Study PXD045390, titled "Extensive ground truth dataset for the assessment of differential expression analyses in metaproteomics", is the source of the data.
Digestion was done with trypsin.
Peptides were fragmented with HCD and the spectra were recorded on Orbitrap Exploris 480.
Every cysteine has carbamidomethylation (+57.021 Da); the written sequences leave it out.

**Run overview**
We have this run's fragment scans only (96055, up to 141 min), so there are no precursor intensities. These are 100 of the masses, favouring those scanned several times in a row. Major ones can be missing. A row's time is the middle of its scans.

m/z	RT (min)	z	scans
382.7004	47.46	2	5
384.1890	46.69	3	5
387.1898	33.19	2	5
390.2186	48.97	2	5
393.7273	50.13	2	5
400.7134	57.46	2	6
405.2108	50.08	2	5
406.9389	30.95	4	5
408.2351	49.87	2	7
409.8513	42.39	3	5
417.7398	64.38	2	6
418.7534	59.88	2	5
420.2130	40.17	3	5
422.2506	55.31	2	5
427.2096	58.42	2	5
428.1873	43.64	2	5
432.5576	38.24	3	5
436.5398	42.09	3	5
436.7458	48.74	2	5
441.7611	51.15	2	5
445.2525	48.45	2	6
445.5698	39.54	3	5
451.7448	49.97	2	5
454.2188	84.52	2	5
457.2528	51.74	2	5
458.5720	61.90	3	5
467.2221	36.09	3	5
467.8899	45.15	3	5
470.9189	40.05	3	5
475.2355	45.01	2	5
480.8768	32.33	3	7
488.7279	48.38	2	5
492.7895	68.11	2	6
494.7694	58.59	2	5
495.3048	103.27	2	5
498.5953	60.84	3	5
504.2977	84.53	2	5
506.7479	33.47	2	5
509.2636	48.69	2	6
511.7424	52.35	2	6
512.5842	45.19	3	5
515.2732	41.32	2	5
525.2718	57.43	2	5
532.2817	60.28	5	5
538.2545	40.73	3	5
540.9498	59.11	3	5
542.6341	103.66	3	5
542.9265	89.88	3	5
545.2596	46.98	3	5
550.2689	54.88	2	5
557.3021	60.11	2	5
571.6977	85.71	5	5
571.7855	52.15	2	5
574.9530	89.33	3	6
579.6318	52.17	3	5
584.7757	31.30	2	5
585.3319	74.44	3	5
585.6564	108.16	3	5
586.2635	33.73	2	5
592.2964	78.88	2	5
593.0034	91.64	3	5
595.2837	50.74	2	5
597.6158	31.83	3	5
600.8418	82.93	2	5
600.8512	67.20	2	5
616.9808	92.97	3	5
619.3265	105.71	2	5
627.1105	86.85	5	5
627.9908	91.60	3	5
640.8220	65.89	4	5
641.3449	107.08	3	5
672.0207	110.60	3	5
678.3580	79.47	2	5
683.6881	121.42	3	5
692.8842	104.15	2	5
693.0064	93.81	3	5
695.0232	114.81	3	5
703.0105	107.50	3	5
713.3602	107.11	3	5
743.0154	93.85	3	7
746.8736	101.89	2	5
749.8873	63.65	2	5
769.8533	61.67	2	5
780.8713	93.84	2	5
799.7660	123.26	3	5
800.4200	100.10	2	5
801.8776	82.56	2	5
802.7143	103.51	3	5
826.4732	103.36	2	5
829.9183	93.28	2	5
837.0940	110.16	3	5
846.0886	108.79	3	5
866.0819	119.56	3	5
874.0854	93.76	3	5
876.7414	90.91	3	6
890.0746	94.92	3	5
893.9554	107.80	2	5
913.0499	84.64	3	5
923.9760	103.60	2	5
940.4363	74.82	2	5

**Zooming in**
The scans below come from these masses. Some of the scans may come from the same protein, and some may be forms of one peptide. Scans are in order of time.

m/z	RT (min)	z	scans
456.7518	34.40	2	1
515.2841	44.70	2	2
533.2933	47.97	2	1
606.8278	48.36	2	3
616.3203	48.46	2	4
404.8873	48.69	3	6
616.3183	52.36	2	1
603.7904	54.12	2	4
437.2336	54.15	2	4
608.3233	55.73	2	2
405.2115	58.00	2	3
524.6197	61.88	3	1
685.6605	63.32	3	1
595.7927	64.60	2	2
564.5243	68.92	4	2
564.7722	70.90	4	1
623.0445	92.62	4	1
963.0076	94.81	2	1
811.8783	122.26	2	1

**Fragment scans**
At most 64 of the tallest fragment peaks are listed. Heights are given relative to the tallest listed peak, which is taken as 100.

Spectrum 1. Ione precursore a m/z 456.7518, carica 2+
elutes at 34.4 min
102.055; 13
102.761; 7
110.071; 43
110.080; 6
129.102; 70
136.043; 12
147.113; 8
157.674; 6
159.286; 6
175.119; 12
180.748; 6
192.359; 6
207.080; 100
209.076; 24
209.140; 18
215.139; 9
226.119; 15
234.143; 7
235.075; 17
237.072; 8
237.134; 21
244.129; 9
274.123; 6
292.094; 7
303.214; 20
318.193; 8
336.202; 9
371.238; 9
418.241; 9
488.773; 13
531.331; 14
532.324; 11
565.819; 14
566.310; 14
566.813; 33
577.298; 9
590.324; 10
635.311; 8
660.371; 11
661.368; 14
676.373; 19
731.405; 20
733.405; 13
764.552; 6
Peak annotations: 147.11 = y1 +K, 234.14 = y2 +S, 577.30 = y5 +PVM(ox), 676.37 = y6 +V, 237.13 = b2 +HV, 336.20 = b3 +V, 532.32 = b5 +PV, 129.10 = y1-H2O, 318.19 = b3-H2O, 209.14 = a2, 110.07 = imm H
Call: HVVPVM(ox)SK 99%
Source protein: 3-oxoacyl-[acyl-carrier-protein] reductase (RL2674, Q1MFW0, Rhizobium johnstonii)

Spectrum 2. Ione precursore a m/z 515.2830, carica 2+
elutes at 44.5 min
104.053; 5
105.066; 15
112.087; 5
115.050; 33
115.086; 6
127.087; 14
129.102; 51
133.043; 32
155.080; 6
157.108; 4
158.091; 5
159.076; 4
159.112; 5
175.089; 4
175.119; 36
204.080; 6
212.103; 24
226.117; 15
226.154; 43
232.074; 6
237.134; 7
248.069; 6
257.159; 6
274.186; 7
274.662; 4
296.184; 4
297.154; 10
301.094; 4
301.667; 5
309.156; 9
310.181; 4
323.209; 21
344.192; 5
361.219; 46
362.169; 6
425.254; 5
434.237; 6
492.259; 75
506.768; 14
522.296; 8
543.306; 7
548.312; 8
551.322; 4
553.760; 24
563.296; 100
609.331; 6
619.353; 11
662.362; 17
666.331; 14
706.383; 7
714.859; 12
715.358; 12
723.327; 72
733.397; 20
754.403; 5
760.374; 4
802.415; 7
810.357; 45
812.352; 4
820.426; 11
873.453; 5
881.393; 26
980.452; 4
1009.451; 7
Peak annotations: 175.12 = y1 +R, 760.37 = y6, 873.45 = y7 +L, 543.31 = b4, 754.40 = b6 +PN, 157.11 = y1-H2O, 158.09 = y1-NH3, 506.77 = prec-NH3(2+), 112.09 = imm R-NH3, 133.04 = imm C(cam)
Call: RLCLPNTR 90%
Source protein: ATP-dependent Clp protease proteolytic subunit 3 (clpP3, Q1MDH4, Rhizobium johnstonii)
Probable co-eluting peptide: GGPPKPQASCAMSVR (3+), giving 115.05 = b2, 212.10 = b3, 274.19 = y2, 309.16 = b4, 361.22 = y3, 492.26 = y4, 563.30 = y5, 662.36 = b7, 723.33 = y6, 733.40 = b8, 810.36 = y7, 820.43 = b9, 881.39 = y8, 1009.45 = y9

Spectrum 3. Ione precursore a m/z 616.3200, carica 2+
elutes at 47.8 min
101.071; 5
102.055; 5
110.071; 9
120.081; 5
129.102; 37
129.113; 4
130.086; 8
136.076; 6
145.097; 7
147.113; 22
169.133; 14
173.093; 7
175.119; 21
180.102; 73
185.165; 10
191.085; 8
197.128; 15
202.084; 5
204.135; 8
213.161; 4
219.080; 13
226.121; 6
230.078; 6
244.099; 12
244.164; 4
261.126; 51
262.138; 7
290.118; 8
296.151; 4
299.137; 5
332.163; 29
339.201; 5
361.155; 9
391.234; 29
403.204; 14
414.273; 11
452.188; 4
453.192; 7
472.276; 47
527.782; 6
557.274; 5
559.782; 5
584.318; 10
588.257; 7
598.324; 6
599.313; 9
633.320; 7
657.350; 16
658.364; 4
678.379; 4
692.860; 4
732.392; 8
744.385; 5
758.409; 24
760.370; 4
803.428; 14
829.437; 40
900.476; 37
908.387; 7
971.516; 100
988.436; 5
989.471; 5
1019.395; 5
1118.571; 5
Peak annotations: 147.11 = y1 +K, 262.14 = y2 +D, 472.28 = y4 +PL, 657.35 = y6 +GQ, 758.41 = y7 +T, 829.44 = y8 +A, 900.48 = y9 +A, 971.52 = y10 +A, 1118.57 = y11 +M(ox), 559.78 = y11(2+), 261.13 = b2 +IM(ox), 332.16 = b3 +A, 403.20 = b4 +A, 760.37 = b8, 129.10 = y1-H2O, 130.09 = y1-NH3, 527.78 = y11-CH4SO(2+), 197.13 = b2-CH4SO, 339.20 = b4-CH4SO, 557.27 = b6-H2O, 584.32 = prec-CH4SO(2+), 145.10 = int AT-CO, 173.09 = int AT, 191.09 = int M(ox)A-CO, 219.08 = int M(ox)A, 290.12 = int M(ox)AA, 361.16 = int M(ox)AAA, 101.07 = imm Q
Call: IM(ox)AAATGQPLDK 99%
Source protein: ATP-dependent Clp protease proteolytic subunit 3 (clpP3, Q1MDH4, Rhizobium johnstonii)

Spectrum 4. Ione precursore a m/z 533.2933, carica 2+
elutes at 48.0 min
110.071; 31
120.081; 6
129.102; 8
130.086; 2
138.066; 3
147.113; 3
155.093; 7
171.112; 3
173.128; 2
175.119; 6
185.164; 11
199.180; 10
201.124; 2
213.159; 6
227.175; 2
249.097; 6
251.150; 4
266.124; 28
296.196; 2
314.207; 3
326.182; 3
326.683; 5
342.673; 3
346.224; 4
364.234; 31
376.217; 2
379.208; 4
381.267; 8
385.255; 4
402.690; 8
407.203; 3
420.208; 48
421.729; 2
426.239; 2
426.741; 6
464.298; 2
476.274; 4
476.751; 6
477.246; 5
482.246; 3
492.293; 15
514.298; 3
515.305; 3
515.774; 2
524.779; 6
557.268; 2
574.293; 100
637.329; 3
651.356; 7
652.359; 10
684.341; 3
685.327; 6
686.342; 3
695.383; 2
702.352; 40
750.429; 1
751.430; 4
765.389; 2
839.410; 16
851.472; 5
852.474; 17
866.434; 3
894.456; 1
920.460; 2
Peak annotations: 175.12 = y1 +R, 477.25 = y5, 574.29 = y6 +P, 702.35 = y7 +Q, 839.41 = y8 +H, 420.21 = y8(2+), 476.75 = y9(2+) +L, 227.18 = b2 +LL, 364.23 = b3 +H, 492.29 = b4 +Q, 557.27 = y6-NH3, 684.34 = y7-H2O, 685.33 = y7-NH3, 342.67 = y7-H2O(2+), 346.22 = b3-H2O, 199.18 = a2, 464.30 = a4, 524.78 = prec-NH3(2+), 251.15 = int LH, 266.12 = int HQ, 379.21 = int LHQ, 110.07 = imm H
Call: LLHQPSGGTR 99%
Source protein: ATP-dependent Clp protease proteolytic subunit 3 (clpP3, Q1MDH4, Rhizobium johnstonii)

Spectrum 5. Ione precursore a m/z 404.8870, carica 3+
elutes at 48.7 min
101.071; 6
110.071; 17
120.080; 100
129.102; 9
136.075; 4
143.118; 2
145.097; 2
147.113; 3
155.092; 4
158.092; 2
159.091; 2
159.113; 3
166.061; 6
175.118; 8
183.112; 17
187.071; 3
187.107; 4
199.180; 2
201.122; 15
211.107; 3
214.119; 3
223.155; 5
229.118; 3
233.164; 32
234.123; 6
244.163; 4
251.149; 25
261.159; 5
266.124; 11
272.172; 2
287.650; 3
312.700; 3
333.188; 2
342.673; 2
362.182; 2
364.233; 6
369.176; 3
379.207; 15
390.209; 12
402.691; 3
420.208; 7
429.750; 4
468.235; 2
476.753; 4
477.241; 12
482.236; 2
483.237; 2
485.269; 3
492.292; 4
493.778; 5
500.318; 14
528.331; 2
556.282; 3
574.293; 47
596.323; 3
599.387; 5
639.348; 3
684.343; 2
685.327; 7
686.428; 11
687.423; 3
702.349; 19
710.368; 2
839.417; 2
Compared with scan 4, this peptide measures about 147.07 Da heavier. Recurring here: that scan's y1, y5, y6, y7, y8, y8(2+) and y9(2+).
Peak annotations: 175.12 = y1 +R, 333.19 = y3 +GT, 390.21 = y4 +G, 477.24 = y5 +S, 574.29 = y6 +P, 287.65 = y6(2+), 702.35 = y7 +Q, 839.42 = y8 +H, 420.21 = y8(2+), 476.75 = y9(2+) +L, 261.16 = b2 +FL, 158.09 = y1-NH3, 556.28 = y6-H2O, 684.34 = y7-H2O, 685.33 = y7-NH3, 342.67 = y7-H2O(2+), 468.24 = y9-NH3(2+), 233.16 = a2, 223.16 = int LH-CO, 251.15 = int LH, 266.12 = int HQ, 364.23 = int LLH, 379.21 = int LHQ, 492.29 = int LLHQ, 101.07 = imm Q, 110.07 = imm H, 120.08 = imm F
Call: FLLHQPSGGTR 99%
Source protein: ATP-dependent Clp protease proteolytic subunit 3 (clpP3, Q1MDH4, Rhizobium johnstonii)

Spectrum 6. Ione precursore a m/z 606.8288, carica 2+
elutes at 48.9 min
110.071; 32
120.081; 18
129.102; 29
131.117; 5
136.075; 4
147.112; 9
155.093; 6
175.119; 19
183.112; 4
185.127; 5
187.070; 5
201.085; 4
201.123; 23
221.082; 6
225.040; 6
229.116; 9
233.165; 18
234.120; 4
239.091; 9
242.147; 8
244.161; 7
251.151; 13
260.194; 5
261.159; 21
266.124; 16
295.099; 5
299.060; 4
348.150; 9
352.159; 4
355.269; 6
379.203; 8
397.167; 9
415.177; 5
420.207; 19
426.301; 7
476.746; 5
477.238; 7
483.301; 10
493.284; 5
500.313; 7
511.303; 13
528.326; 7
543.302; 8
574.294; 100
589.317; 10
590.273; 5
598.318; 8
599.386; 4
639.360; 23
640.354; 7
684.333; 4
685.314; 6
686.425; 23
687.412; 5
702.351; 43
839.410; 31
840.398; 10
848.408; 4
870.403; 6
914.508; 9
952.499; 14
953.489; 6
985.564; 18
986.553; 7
Same neutral mass as scan 5, at another charge and at about the same time. Shared peaks include scan 5's b2, y1, y5, y6, y7, y8, y8(2+) and y9(2+).
Peak annotations: 175.12 = y1 +R, 477.24 = y5, 574.29 = y6 +P, 702.35 = y7 +Q, 839.41 = y8 +H, 420.21 = y8(2+), 952.50 = y9 +L, 476.75 = y9(2+), 261.16 = b2 +FL, 511.30 = b4 +LH, 639.36 = b5 +Q, 684.33 = y7-H2O, 685.31 = y7-NH3, 493.28 = b4-H2O, 233.17 = a2, 598.32 = prec-NH3(2+), 251.15 = int LH, 266.12 = int HQ, 110.07 = imm H, 120.08 = imm F
Call: FLLHQPSGGTR 99%
Source protein: ATP-dependent Clp protease proteolytic subunit 3 (clpP3, Q1MDH4, Rhizobium johnstonii)

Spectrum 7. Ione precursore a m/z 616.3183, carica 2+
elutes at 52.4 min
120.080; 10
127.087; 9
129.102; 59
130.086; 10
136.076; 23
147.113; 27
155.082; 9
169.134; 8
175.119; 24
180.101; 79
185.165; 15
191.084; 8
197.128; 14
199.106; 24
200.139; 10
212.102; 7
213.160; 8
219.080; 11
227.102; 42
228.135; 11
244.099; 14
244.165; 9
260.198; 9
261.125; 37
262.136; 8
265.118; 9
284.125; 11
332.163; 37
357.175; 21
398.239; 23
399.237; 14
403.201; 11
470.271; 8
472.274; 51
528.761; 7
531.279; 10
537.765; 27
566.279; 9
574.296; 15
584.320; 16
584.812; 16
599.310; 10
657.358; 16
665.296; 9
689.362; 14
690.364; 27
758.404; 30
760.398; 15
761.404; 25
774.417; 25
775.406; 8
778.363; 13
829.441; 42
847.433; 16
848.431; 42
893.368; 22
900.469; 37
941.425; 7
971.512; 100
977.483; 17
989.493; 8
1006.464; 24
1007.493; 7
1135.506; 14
Same precursor as scan 3, but 5 min later. Shared peaks include scan 3's y1, y2, y4, y6, y7, y8, y9 and y10.
Peak annotations: 147.11 = y1 +K, 262.14 = y2 +D, 472.27 = y4 +PL, 657.36 = y6 +GQ, 758.40 = y7 +T, 829.44 = y8 +A, 900.47 = y9 +A, 971.51 = y10 +A, 261.13 = b2 +IM(ox), 332.16 = b3 +A, 403.20 = b4 +A, 129.10 = y1-H2O, 130.09 = y1-NH3, 197.13 = b2-CH4SO, 584.32 = prec-CH4SO(2+)
Call: IM(ox)AAATGQPLDK 99%
Source protein: ATP-dependent Clp protease proteolytic subunit 3 (clpP3, Q1MDH4, Rhizobium johnstonii)
Probable co-eluting peptide: VGPESAGAYPGPK (2+), giving 244.17 = y2, 398.24 = y4, 689.36 = y7, 760.40 = y8, 847.43 = y9

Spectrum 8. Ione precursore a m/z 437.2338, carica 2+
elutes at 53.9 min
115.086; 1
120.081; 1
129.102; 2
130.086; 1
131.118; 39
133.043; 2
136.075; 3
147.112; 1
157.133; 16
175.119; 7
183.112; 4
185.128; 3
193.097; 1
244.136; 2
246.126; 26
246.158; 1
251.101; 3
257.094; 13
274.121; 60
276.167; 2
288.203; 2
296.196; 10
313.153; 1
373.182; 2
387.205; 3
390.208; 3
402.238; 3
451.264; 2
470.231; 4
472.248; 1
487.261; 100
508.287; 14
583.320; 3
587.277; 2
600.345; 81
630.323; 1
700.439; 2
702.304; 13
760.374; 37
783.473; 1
Relative to scan 2, this peptide measures about 156.10 Da lighter. Recurring here: that scan's y1 and y6. Shifted by that mass: that scan's b4 to 387.21 (b3 here).
Peak annotations: 175.12 = y1 +R, 276.17 = y2 +T, 390.21 = y3 +N, 487.26 = y4 +P, 244.14 = y4(2+), 600.35 = y5 +L, 760.37 = y6 +C, 274.12 = b2 +LC, 387.21 = b3 +L, 373.18 = y3-NH3, 470.23 = y4-NH3, 583.32 = y5-NH3, 246.13 = a2, 313.15 = int PNT, 133.04 = imm C(cam)
Call: LCLPNTR 99%
Source protein: ATP-dependent Clp protease proteolytic subunit 3 (clpP3, Q1MDH4, Rhizobium johnstonii)

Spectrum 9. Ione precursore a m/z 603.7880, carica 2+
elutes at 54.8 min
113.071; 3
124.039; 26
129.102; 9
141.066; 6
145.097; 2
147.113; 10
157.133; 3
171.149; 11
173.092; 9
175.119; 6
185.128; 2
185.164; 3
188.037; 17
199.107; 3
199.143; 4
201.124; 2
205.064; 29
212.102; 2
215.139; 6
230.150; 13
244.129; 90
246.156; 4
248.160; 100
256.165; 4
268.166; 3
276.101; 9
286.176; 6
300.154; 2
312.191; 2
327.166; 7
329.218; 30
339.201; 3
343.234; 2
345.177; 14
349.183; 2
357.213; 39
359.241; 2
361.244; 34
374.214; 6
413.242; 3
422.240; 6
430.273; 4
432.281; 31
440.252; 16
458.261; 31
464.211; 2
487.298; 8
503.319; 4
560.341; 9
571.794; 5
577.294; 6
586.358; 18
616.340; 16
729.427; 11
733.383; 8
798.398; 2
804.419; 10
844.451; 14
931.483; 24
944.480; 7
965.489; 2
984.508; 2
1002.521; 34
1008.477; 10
Peak annotations: 175.12 = y1 +R, 246.16 = y2 +A, 374.21 = y3 +Q, 487.30 = y4 +I, 616.34 = y5 +E, 729.43 = y6 +I, 844.45 = y7 +D, 931.48 = y8 +S, 1002.52 = y9 +A, 205.06 = b2 +GM(ox), 276.10 = b3 +A, 984.51 = y9-H2O, 141.07 = b2-CH4SO, 212.10 = b3-CH4SO, 571.79 = prec-CH4SO(2+)
Call: GM(ox)ASDIEIQAR 90%
Source protein: ATP-dependent Clp protease proteolytic subunit 3 (clpP3, Q1MDH4, Rhizobium johnstonii)
Probable co-eluting peptide: VVGM(ox)AGVLDSSR (2+), giving 199.14 = b2, 256.17 = b3, 349.18 = y3, 464.21 = y4, 577.29 = y5, 733.38 = y7, 804.42 = y8, 1008.48 = y10

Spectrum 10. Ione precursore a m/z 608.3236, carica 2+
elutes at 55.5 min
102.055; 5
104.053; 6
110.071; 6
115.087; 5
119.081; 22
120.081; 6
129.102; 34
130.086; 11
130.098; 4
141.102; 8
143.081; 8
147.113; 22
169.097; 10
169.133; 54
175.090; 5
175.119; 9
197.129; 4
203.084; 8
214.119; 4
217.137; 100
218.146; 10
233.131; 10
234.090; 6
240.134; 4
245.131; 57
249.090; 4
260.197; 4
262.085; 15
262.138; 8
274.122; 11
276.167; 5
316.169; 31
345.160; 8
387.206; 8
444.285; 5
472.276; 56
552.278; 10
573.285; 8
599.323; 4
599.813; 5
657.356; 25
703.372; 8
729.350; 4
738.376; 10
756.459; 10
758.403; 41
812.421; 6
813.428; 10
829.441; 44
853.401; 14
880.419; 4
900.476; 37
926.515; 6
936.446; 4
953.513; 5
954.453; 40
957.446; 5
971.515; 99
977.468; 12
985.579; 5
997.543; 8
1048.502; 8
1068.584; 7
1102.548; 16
Against scan 7, this peptide measures about 15.99 Da lighter. The peaks in common include scan 7's y1, y2, y4, y6, y7, y8, y9 and y10. Moved by the same mass: that scan's b2 to 245.13, b3 to 316.17, b4 to 387.21.
Peak annotations: 147.11 = y1 +K, 262.14 = y2 +D, 472.28 = y4 +PL, 657.36 = y6 +GQ, 758.40 = y7 +T, 829.44 = y8 +A, 900.48 = y9 +A, 971.52 = y10 +A, 1102.55 = y11 +M, 245.13 = b2 +IM, 316.17 = b3 +A, 387.21 = b4 +A, 129.10 = y1-H2O, 130.09 = y1-NH3, 812.42 = y8-NH3, 217.14 = a2, 599.32 = prec-H2O(2+), 599.81 = prec-NH3(2+), 115.09 = int AA-CO, 143.08 = int AA, 175.09 = int MA-CO, 203.08 = int MA, 214.12 = int AAA, 274.12 = int MAA, 345.16 = int MAAA, 104.05 = imm M
Call: IMAAATGQPLDK 99%
Source protein: ATP-dependent Clp protease proteolytic subunit 3 (clpP3, Q1MDH4, Rhizobium johnstonii)
Probable co-eluting peptide: TCTDSVFETR (2+), giving 175.12 = y1, 262.09 = b2, 276.17 = y2, 552.28 = y4, 738.38 = y6, 853.40 = y7, 954.45 = y8

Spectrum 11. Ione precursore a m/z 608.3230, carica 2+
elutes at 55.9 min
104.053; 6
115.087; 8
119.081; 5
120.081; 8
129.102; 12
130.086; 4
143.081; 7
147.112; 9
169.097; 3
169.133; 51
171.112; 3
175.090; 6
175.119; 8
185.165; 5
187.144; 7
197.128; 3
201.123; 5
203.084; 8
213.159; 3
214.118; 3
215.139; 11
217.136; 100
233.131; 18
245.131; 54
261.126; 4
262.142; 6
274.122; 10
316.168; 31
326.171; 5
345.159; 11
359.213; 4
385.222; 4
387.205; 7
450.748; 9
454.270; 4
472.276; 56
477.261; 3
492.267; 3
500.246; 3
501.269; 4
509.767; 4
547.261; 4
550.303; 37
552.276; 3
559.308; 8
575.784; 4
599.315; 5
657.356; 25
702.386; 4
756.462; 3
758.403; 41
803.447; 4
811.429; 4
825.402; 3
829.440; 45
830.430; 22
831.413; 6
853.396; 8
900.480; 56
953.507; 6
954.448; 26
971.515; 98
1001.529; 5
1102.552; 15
The same precursor as scan 10 and at about the same time. Recurring here: scan 10's y2, y4, y6, y7, y8, y9, y10 and y11.
Peak annotations: 147.11 = y1 +K, 262.14 = y2 +D, 472.28 = y4 +PL, 657.36 = y6 +GQ, 758.40 = y7 +T, 829.44 = y8 +A, 900.48 = y9 +A, 971.52 = y10 +A, 1102.55 = y11 +M, 245.13 = b2 +IM, 316.17 = b3 +A, 387.21 = b4 +A, 129.10 = y1-H2O, 130.09 = y1-NH3, 454.27 = y4-H2O, 811.43 = y8-H2O, 953.51 = y10-H2O, 217.14 = a2, 359.21 = a4, 599.32 = prec-H2O(2+), 115.09 = int AA-CO, 143.08 = int AA, 175.09 = int MA-CO, 203.08 = int MA, 214.12 = int AAA, 274.12 = int MAA, 326.17 = int PLD, 345.16 = int MAAA, 104.05 = imm M
Call: IMAAATGQPLDK 99%
Source protein: ATP-dependent Clp protease proteolytic subunit 3 (clpP3, Q1MDH4, Rhizobium johnstonii)

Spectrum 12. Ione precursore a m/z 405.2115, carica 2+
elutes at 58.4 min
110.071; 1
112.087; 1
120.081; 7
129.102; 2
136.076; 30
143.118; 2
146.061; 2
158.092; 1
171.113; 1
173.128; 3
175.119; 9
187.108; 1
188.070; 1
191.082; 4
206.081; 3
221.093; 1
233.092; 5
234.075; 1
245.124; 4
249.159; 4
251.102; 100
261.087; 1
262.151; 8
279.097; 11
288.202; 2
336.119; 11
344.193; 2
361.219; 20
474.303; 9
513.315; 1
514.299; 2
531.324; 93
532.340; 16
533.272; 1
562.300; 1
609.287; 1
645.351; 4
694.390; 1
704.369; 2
Peak annotations: 175.12 = y1 +R, 262.15 = y2 +S, 361.22 = y3 +V, 474.30 = y4 +L, 531.32 = y5 +G, 694.39 = y6 +Y, 279.10 = b2 +DY, 336.12 = b3 +G, 158.09 = y1-NH3, 245.12 = y2-NH3, 344.19 = y3-NH3, 513.32 = y5-H2O, 514.30 = y5-NH3, 261.09 = b2-H2O, 251.10 = a2, 143.12 = int GL-CO, 171.11 = int GL, 187.11 = int VS, 221.09 = int YG, 112.09 = imm R-NH3, 136.08 = imm Y
Call: DYGLVSR 95%
Source protein: ATP-dependent Clp protease proteolytic subunit 3 (clpP3, Q1MDH4, Rhizobium johnstonii)

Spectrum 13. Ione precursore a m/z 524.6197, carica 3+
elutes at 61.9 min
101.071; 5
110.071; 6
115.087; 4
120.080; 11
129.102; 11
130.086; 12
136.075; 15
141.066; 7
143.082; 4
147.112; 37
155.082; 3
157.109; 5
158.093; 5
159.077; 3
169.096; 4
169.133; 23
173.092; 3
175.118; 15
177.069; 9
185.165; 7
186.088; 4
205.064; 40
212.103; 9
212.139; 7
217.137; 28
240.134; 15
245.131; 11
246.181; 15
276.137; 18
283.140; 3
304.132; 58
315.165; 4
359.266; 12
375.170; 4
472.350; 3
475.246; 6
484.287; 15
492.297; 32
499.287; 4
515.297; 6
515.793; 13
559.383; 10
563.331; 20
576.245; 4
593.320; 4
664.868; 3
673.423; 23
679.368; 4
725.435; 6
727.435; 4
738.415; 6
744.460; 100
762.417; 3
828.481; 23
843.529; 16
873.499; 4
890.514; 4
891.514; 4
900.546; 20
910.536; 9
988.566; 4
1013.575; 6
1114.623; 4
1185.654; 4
Relative to scan 10, the neutral mass is about 356.20 Da heavier. Recurring here: scan 10's b2 and y1. Moved by the same mass: that scan's y4 to 828.48 (y7 here), y6 to 1013.58 (y9 here), y7 to 1114.62 (y10 here), y8 to 1185.65 (y11 here).
Peak annotations: 147.11 = y1 +K, 828.48 = y7, 1013.58 = y9 +GQ, 1114.62 = y10 +T, 1185.65 = y11 +A, 593.32 = y11(2+), 245.13 = b2 +IM, 129.10 = y1-H2O, 130.09 = y1-NH3, 217.14 = a2, 101.07 = imm Q
Call: IMAAATGQPLDKIDK 90%
Source protein: ATP-dependent Clp protease proteolytic subunit 3 (clpP3, Q1MDH4, Rhizobium johnstonii)
Probable co-eluting peptide: M(ox)GVANSILVK (2+), giving 205.06 = b2, 246.18 = y2, 304.13 = b3, 359.27 = y3, 375.17 = b4, 472.35 = y4, 559.38 = y5, 576.25 = b6, 673.42 = y6, 744.46 = y7, 843.53 = y8, 900.55 = y9

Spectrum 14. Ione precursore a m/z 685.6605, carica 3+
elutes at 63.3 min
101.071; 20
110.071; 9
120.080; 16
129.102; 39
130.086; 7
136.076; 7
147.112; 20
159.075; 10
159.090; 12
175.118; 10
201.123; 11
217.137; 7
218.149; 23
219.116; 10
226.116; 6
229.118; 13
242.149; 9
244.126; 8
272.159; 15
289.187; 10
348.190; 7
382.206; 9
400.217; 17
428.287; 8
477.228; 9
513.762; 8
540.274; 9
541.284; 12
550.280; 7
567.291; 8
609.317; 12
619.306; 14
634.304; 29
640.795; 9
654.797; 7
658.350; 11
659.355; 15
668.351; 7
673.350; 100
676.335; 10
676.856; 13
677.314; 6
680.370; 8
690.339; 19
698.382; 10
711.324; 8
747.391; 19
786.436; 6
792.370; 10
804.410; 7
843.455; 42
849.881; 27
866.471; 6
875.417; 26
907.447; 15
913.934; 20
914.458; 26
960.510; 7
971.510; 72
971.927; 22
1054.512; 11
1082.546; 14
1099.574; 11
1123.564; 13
Peak annotations: 147.11 = y1 +K, 218.15 = y2 +A, 634.30 = y6, 747.39 = y7 +L, 792.37 = y13(2+), 849.88 = y14(2+) +D, 913.93 = y15(2+) +K, 229.12 = b2 +ID, 654.80 = b10(2+), 129.10 = y1-H2O, 130.09 = y1-NH3, 201.12 = a2, 136.08 = imm Y, 159.09 = imm W
Call: IDKDTDRDYWLSAEEAK 90%
Source protein: ATP-dependent Clp protease proteolytic subunit 3 (clpP3, Q1MDH4, Rhizobium johnstonii)
Probable co-eluting peptide: TGLQGAGIPVENSK (2+), giving 159.08 = b2, 272.16 = b3, 348.19 = y3, 400.22 = b4, 477.23 = y4, 673.35 = y6, 698.38 = b8, 786.44 = y7, 843.46 = y8, 971.51 = y10, 1099.57 = y11

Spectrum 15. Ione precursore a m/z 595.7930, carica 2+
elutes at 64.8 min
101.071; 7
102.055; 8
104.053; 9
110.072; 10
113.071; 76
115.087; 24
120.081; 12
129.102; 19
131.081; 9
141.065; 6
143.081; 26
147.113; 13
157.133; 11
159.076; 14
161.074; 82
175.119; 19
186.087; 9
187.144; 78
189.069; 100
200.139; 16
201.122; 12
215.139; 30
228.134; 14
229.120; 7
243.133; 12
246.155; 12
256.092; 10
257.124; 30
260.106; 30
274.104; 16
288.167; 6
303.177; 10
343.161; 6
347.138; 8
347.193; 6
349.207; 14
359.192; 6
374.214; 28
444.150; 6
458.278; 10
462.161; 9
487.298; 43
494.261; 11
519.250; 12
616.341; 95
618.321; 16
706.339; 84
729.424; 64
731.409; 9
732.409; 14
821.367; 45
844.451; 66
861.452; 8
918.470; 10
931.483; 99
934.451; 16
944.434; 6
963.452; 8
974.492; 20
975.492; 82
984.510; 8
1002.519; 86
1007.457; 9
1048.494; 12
Against scan 9, the neutral mass is about 15.99 Da lighter. Shared peaks include scan 9's y2, y3, y4, y5, y6, y7, y8 and y9. Shifted by that mass: scan 9's b2 to 189.07, b3 to 260.11.
Peak annotations: 175.12 = y1 +R, 246.16 = y2 +A, 374.21 = y3 +Q, 487.30 = y4 +I, 616.34 = y5 +E, 729.42 = y6 +I, 844.45 = y7 +D, 931.48 = y8 +S, 1002.52 = y9 +A, 189.07 = b2 +GM, 260.11 = b3 +A, 347.14 = b4 +S, 462.16 = b5 +D, 984.51 = y9-H2O, 444.15 = b5-H2O, 161.07 = a2, 131.08 = int AS-CO, 141.07 = int AS-H2O, 159.08 = int AS, 201.12 = int DI-CO, 229.12 = int DI, 243.13 = int IE, 256.09 = int ASD-H2O, 274.10 = int ASD, 101.07 = imm Q, 102.06 = imm E, 104.05 = imm M
Call: GMASDIEIQAR 99%
Source protein: ATP-dependent Clp protease proteolytic subunit 3 (clpP3, Q1MDH4, Rhizobium johnstonii)
Probable co-eluting peptide: TLGGEIVTDAGR (2+), giving 215.14 = b2, 303.18 = y3, 519.25 = y5, 618.32 = y6, 731.41 = y7, 974.49 = y10

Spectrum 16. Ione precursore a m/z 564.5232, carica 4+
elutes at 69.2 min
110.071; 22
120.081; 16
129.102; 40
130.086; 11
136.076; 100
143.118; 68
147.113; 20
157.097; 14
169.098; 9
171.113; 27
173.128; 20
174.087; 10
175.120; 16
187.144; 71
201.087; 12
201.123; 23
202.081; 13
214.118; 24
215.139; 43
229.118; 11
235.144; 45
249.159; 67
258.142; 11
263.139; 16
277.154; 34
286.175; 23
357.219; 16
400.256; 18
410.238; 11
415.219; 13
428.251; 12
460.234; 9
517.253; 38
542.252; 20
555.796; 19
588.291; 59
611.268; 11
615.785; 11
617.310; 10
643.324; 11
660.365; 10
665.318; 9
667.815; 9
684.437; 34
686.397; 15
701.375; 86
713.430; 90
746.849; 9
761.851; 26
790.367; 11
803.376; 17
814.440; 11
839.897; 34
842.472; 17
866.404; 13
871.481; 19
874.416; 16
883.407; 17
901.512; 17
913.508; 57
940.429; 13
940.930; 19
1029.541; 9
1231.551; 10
Peak annotations: 147.11 = y1 +K, 643.32 = y5, 1231.55 = y11, 839.90 = y16(2+), 883.41 = y17(2+) +S, 940.43 = y18(2+) +N, 277.15 = b2 +IY, 129.10 = y1-H2O, 130.09 = y1-NH3, 874.42 = y17-H2O(2+), 866.40 = b17-H2O(2+), 249.16 = a2, 110.07 = imm H, 136.08 = imm Y, 940.93 = y18(2+) M+1
Call: IYVNSPGGHVESGDSIHDMIK 90%
Source protein: ATP-dependent Clp protease proteolytic subunit 3 (clpP3, Q1MDH4, Rhizobium johnstonii)
Probable co-eluting peptide: VGTGIIAGGPMR (2+), giving 157.10 = b2, 175.12 = y1, 258.14 = b3, 428.25 = b5, 460.23 = y4, 517.25 = y5, 588.29 = y6, 701.38 = y7, 871.48 = y9

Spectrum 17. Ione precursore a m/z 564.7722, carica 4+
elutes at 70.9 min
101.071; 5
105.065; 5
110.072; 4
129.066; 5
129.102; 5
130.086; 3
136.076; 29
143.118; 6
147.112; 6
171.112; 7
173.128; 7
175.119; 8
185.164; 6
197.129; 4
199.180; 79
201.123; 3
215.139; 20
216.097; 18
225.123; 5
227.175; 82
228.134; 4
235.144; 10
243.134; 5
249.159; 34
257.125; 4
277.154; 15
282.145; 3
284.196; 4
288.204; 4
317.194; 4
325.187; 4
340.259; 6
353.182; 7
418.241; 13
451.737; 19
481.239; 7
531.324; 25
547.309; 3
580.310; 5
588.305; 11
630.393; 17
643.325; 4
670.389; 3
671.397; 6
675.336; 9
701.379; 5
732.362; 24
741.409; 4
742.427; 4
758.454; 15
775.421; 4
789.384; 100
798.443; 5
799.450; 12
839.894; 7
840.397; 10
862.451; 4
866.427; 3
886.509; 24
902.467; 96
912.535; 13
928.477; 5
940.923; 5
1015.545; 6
Relative to scan 16, this peptide measures about 1.00 Da heavier. The peaks in common include scan 16's b2, y1, y5 and y16(2+). Shifted by that mass, divided by the ion's charge: that scan's y18(2+) to 940.92.
Peak annotations: 147.11 = y1 +K, 643.33 = y5, 839.89 = y16(2+), 940.92 = y18(2+) +N(deam)S, 277.15 = b2 +IY, 675.34 = b6, 732.36 = b7 +G, 789.38 = b8 +G, 129.10 = y1-H2O, 130.09 = y1-NH3, 249.16 = a2, 110.07 = imm H, 136.08 = imm Y, 840.40 = y16(2+) M+1
Call: IYVN(deam)SPGGHVESGDSIHDMIK 50%
Source protein: ATP-dependent Clp protease proteolytic subunit 3 (clpP3, Q1MDH4, Rhizobium johnstonii), if the peptide is right

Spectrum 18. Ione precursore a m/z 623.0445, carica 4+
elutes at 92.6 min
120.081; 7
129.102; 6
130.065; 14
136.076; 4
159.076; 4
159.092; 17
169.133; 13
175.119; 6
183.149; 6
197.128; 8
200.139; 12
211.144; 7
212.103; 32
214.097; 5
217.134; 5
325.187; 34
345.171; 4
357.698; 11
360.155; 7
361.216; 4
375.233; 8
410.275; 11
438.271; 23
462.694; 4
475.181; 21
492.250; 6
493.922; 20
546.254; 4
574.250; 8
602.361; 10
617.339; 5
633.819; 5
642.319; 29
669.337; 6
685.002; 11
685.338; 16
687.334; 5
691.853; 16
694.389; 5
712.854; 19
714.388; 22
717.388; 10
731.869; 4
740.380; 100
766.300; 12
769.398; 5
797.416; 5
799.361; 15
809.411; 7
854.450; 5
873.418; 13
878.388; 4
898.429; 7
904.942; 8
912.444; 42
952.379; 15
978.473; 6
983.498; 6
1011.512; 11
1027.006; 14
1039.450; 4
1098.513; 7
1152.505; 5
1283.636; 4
Compared with scan 12, the neutral mass is about 1679.74 Da heavier. The peaks in common include that scan's y1, y3 and y6.
Peak annotations: 175.12 = y1 +R, 361.22 = y3 +VS, 694.39 = y6 +YGL, 809.41 = y7 +D, 633.82 = y11(2+), 669.34 = y12(2+) +A, 712.85 = y13(2+) +S, 769.40 = y14(2+) +L, 766.30 = b6, 952.38 = b7 +W, 136.08 = imm Y, 159.09 = imm W
Call: DTDRDYWLSAEEAKDYGLVSR 90%
Source protein: ATP-dependent Clp protease proteolytic subunit 3 (clpP3, Q1MDH4, Rhizobium johnstonii)
Probable co-eluting peptide: IPNIPFDDVPVGKDEHDNIVTR (4+), giving 211.14 = b2, 325.19 = b3, 375.23 = y3, 438.27 = b4, 602.36 = y5, 717.39 = y6, 797.42 = b7, 854.45 = y7, 912.44 = b8, 1011.51 = b9, 1098.51 = y9, 1283.64 = y11

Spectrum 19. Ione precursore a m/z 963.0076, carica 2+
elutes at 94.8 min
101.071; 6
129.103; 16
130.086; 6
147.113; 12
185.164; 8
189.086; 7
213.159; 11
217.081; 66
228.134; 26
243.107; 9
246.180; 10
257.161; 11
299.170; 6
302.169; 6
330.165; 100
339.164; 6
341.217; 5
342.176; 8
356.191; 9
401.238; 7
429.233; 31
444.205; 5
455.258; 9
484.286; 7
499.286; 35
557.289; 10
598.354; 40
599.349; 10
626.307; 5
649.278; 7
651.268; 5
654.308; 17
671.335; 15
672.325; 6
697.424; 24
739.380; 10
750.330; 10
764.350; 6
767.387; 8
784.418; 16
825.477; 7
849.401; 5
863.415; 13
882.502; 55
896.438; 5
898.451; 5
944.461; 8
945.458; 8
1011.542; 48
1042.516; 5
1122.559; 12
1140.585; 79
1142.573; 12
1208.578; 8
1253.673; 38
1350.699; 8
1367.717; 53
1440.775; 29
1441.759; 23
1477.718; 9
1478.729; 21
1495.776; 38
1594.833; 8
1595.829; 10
Peak annotations: nothing assigned
Call: unknown

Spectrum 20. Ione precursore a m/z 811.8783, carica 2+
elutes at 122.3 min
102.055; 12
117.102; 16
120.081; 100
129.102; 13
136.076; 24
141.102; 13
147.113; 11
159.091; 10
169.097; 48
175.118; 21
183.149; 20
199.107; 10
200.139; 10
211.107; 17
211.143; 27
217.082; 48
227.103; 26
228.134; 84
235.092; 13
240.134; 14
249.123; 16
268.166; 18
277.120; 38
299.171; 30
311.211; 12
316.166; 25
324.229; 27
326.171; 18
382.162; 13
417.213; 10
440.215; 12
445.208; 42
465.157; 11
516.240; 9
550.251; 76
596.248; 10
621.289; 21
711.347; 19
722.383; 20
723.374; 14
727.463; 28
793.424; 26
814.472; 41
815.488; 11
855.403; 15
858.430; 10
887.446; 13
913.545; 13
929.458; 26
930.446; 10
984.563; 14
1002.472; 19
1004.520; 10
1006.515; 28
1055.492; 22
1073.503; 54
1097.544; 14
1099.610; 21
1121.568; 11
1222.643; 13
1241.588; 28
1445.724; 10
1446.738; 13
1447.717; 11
Peak annotations: 235.09 = y2 +ES, 382.16 = y3 +F, 550.25 = y5 +PA, 621.29 = y6 +A, 855.40 = b9, 1002.47 = b10 +F, 1073.50 = b11 +A, 1241.59 = b13 +PA, 217.08 = y2-H2O, 596.25 = b7-H2O, 1055.49 = b11-H2O, 240.13 = int APA, 316.17 = int FAP, 445.21 = int PAFE, 102.06 = imm E, 120.08 = imm F
Call: GSPPSGMLQFAPAFES 90%
Source protein: Acetyltransferase (RL2805, Q1MFH9, Rhizobium johnstonii)

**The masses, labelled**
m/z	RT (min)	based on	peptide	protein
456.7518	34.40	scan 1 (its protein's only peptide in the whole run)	HVVPVM(ox)SK	3-oxoacyl-[acyl-carrier-protein] reductase (Q1MFW0) (rests on one peptide)
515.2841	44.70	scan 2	RLCLPNTR	clpP3
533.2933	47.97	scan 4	LLHQPSGGTR	clpP3
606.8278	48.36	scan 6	FLLHQPSGGTR	clpP3
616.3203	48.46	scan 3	IM(ox)AAATGQPLDK	clpP3
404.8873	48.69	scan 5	FLLHQPSGGTR	clpP3
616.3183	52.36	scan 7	IM(ox)AAATGQPLDK	clpP3
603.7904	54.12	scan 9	GM(ox)ASDIEIQAR	clpP3
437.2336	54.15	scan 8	LCLPNTR	clpP3
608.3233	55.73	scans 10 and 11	IMAAATGQPLDK	clpP3
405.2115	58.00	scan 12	DYGLVSR	clpP3
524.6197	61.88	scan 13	IMAAATGQPLDKIDK	clpP3
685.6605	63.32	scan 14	IDKDTDRDYWLSAEEAK	clpP3
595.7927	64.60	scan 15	GMASDIEIQAR	clpP3
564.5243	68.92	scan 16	IYVNSPGGHVESGDSIHDMIK	clpP3
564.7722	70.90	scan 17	IYVN(deam)SPGGHVESGDSIHDMIK (uncertain)	clpP3, if the peptide is right
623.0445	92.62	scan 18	DTDRDYWLSAEEAKDYGLVSR	clpP3
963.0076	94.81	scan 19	not assigned	-
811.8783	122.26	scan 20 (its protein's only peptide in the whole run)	GSPPSGMLQFAPAFES	Acetyltransferase (Q1MFH9) (rests on one peptide)

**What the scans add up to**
- Scans 2, 3, 4, 5, 6, 7, 8, 9, 10, 11, 12, 13, 14, 15, 16 and 18: 11 peptides of ATP-dependent Clp protease proteolytic subunit 3 (clpP3, Q1MDH4, Rhizobium johnstonii). These scans cover residues 60-80, 110-139 and 151-186 of its 194 residues. Scan 17 may belong here too.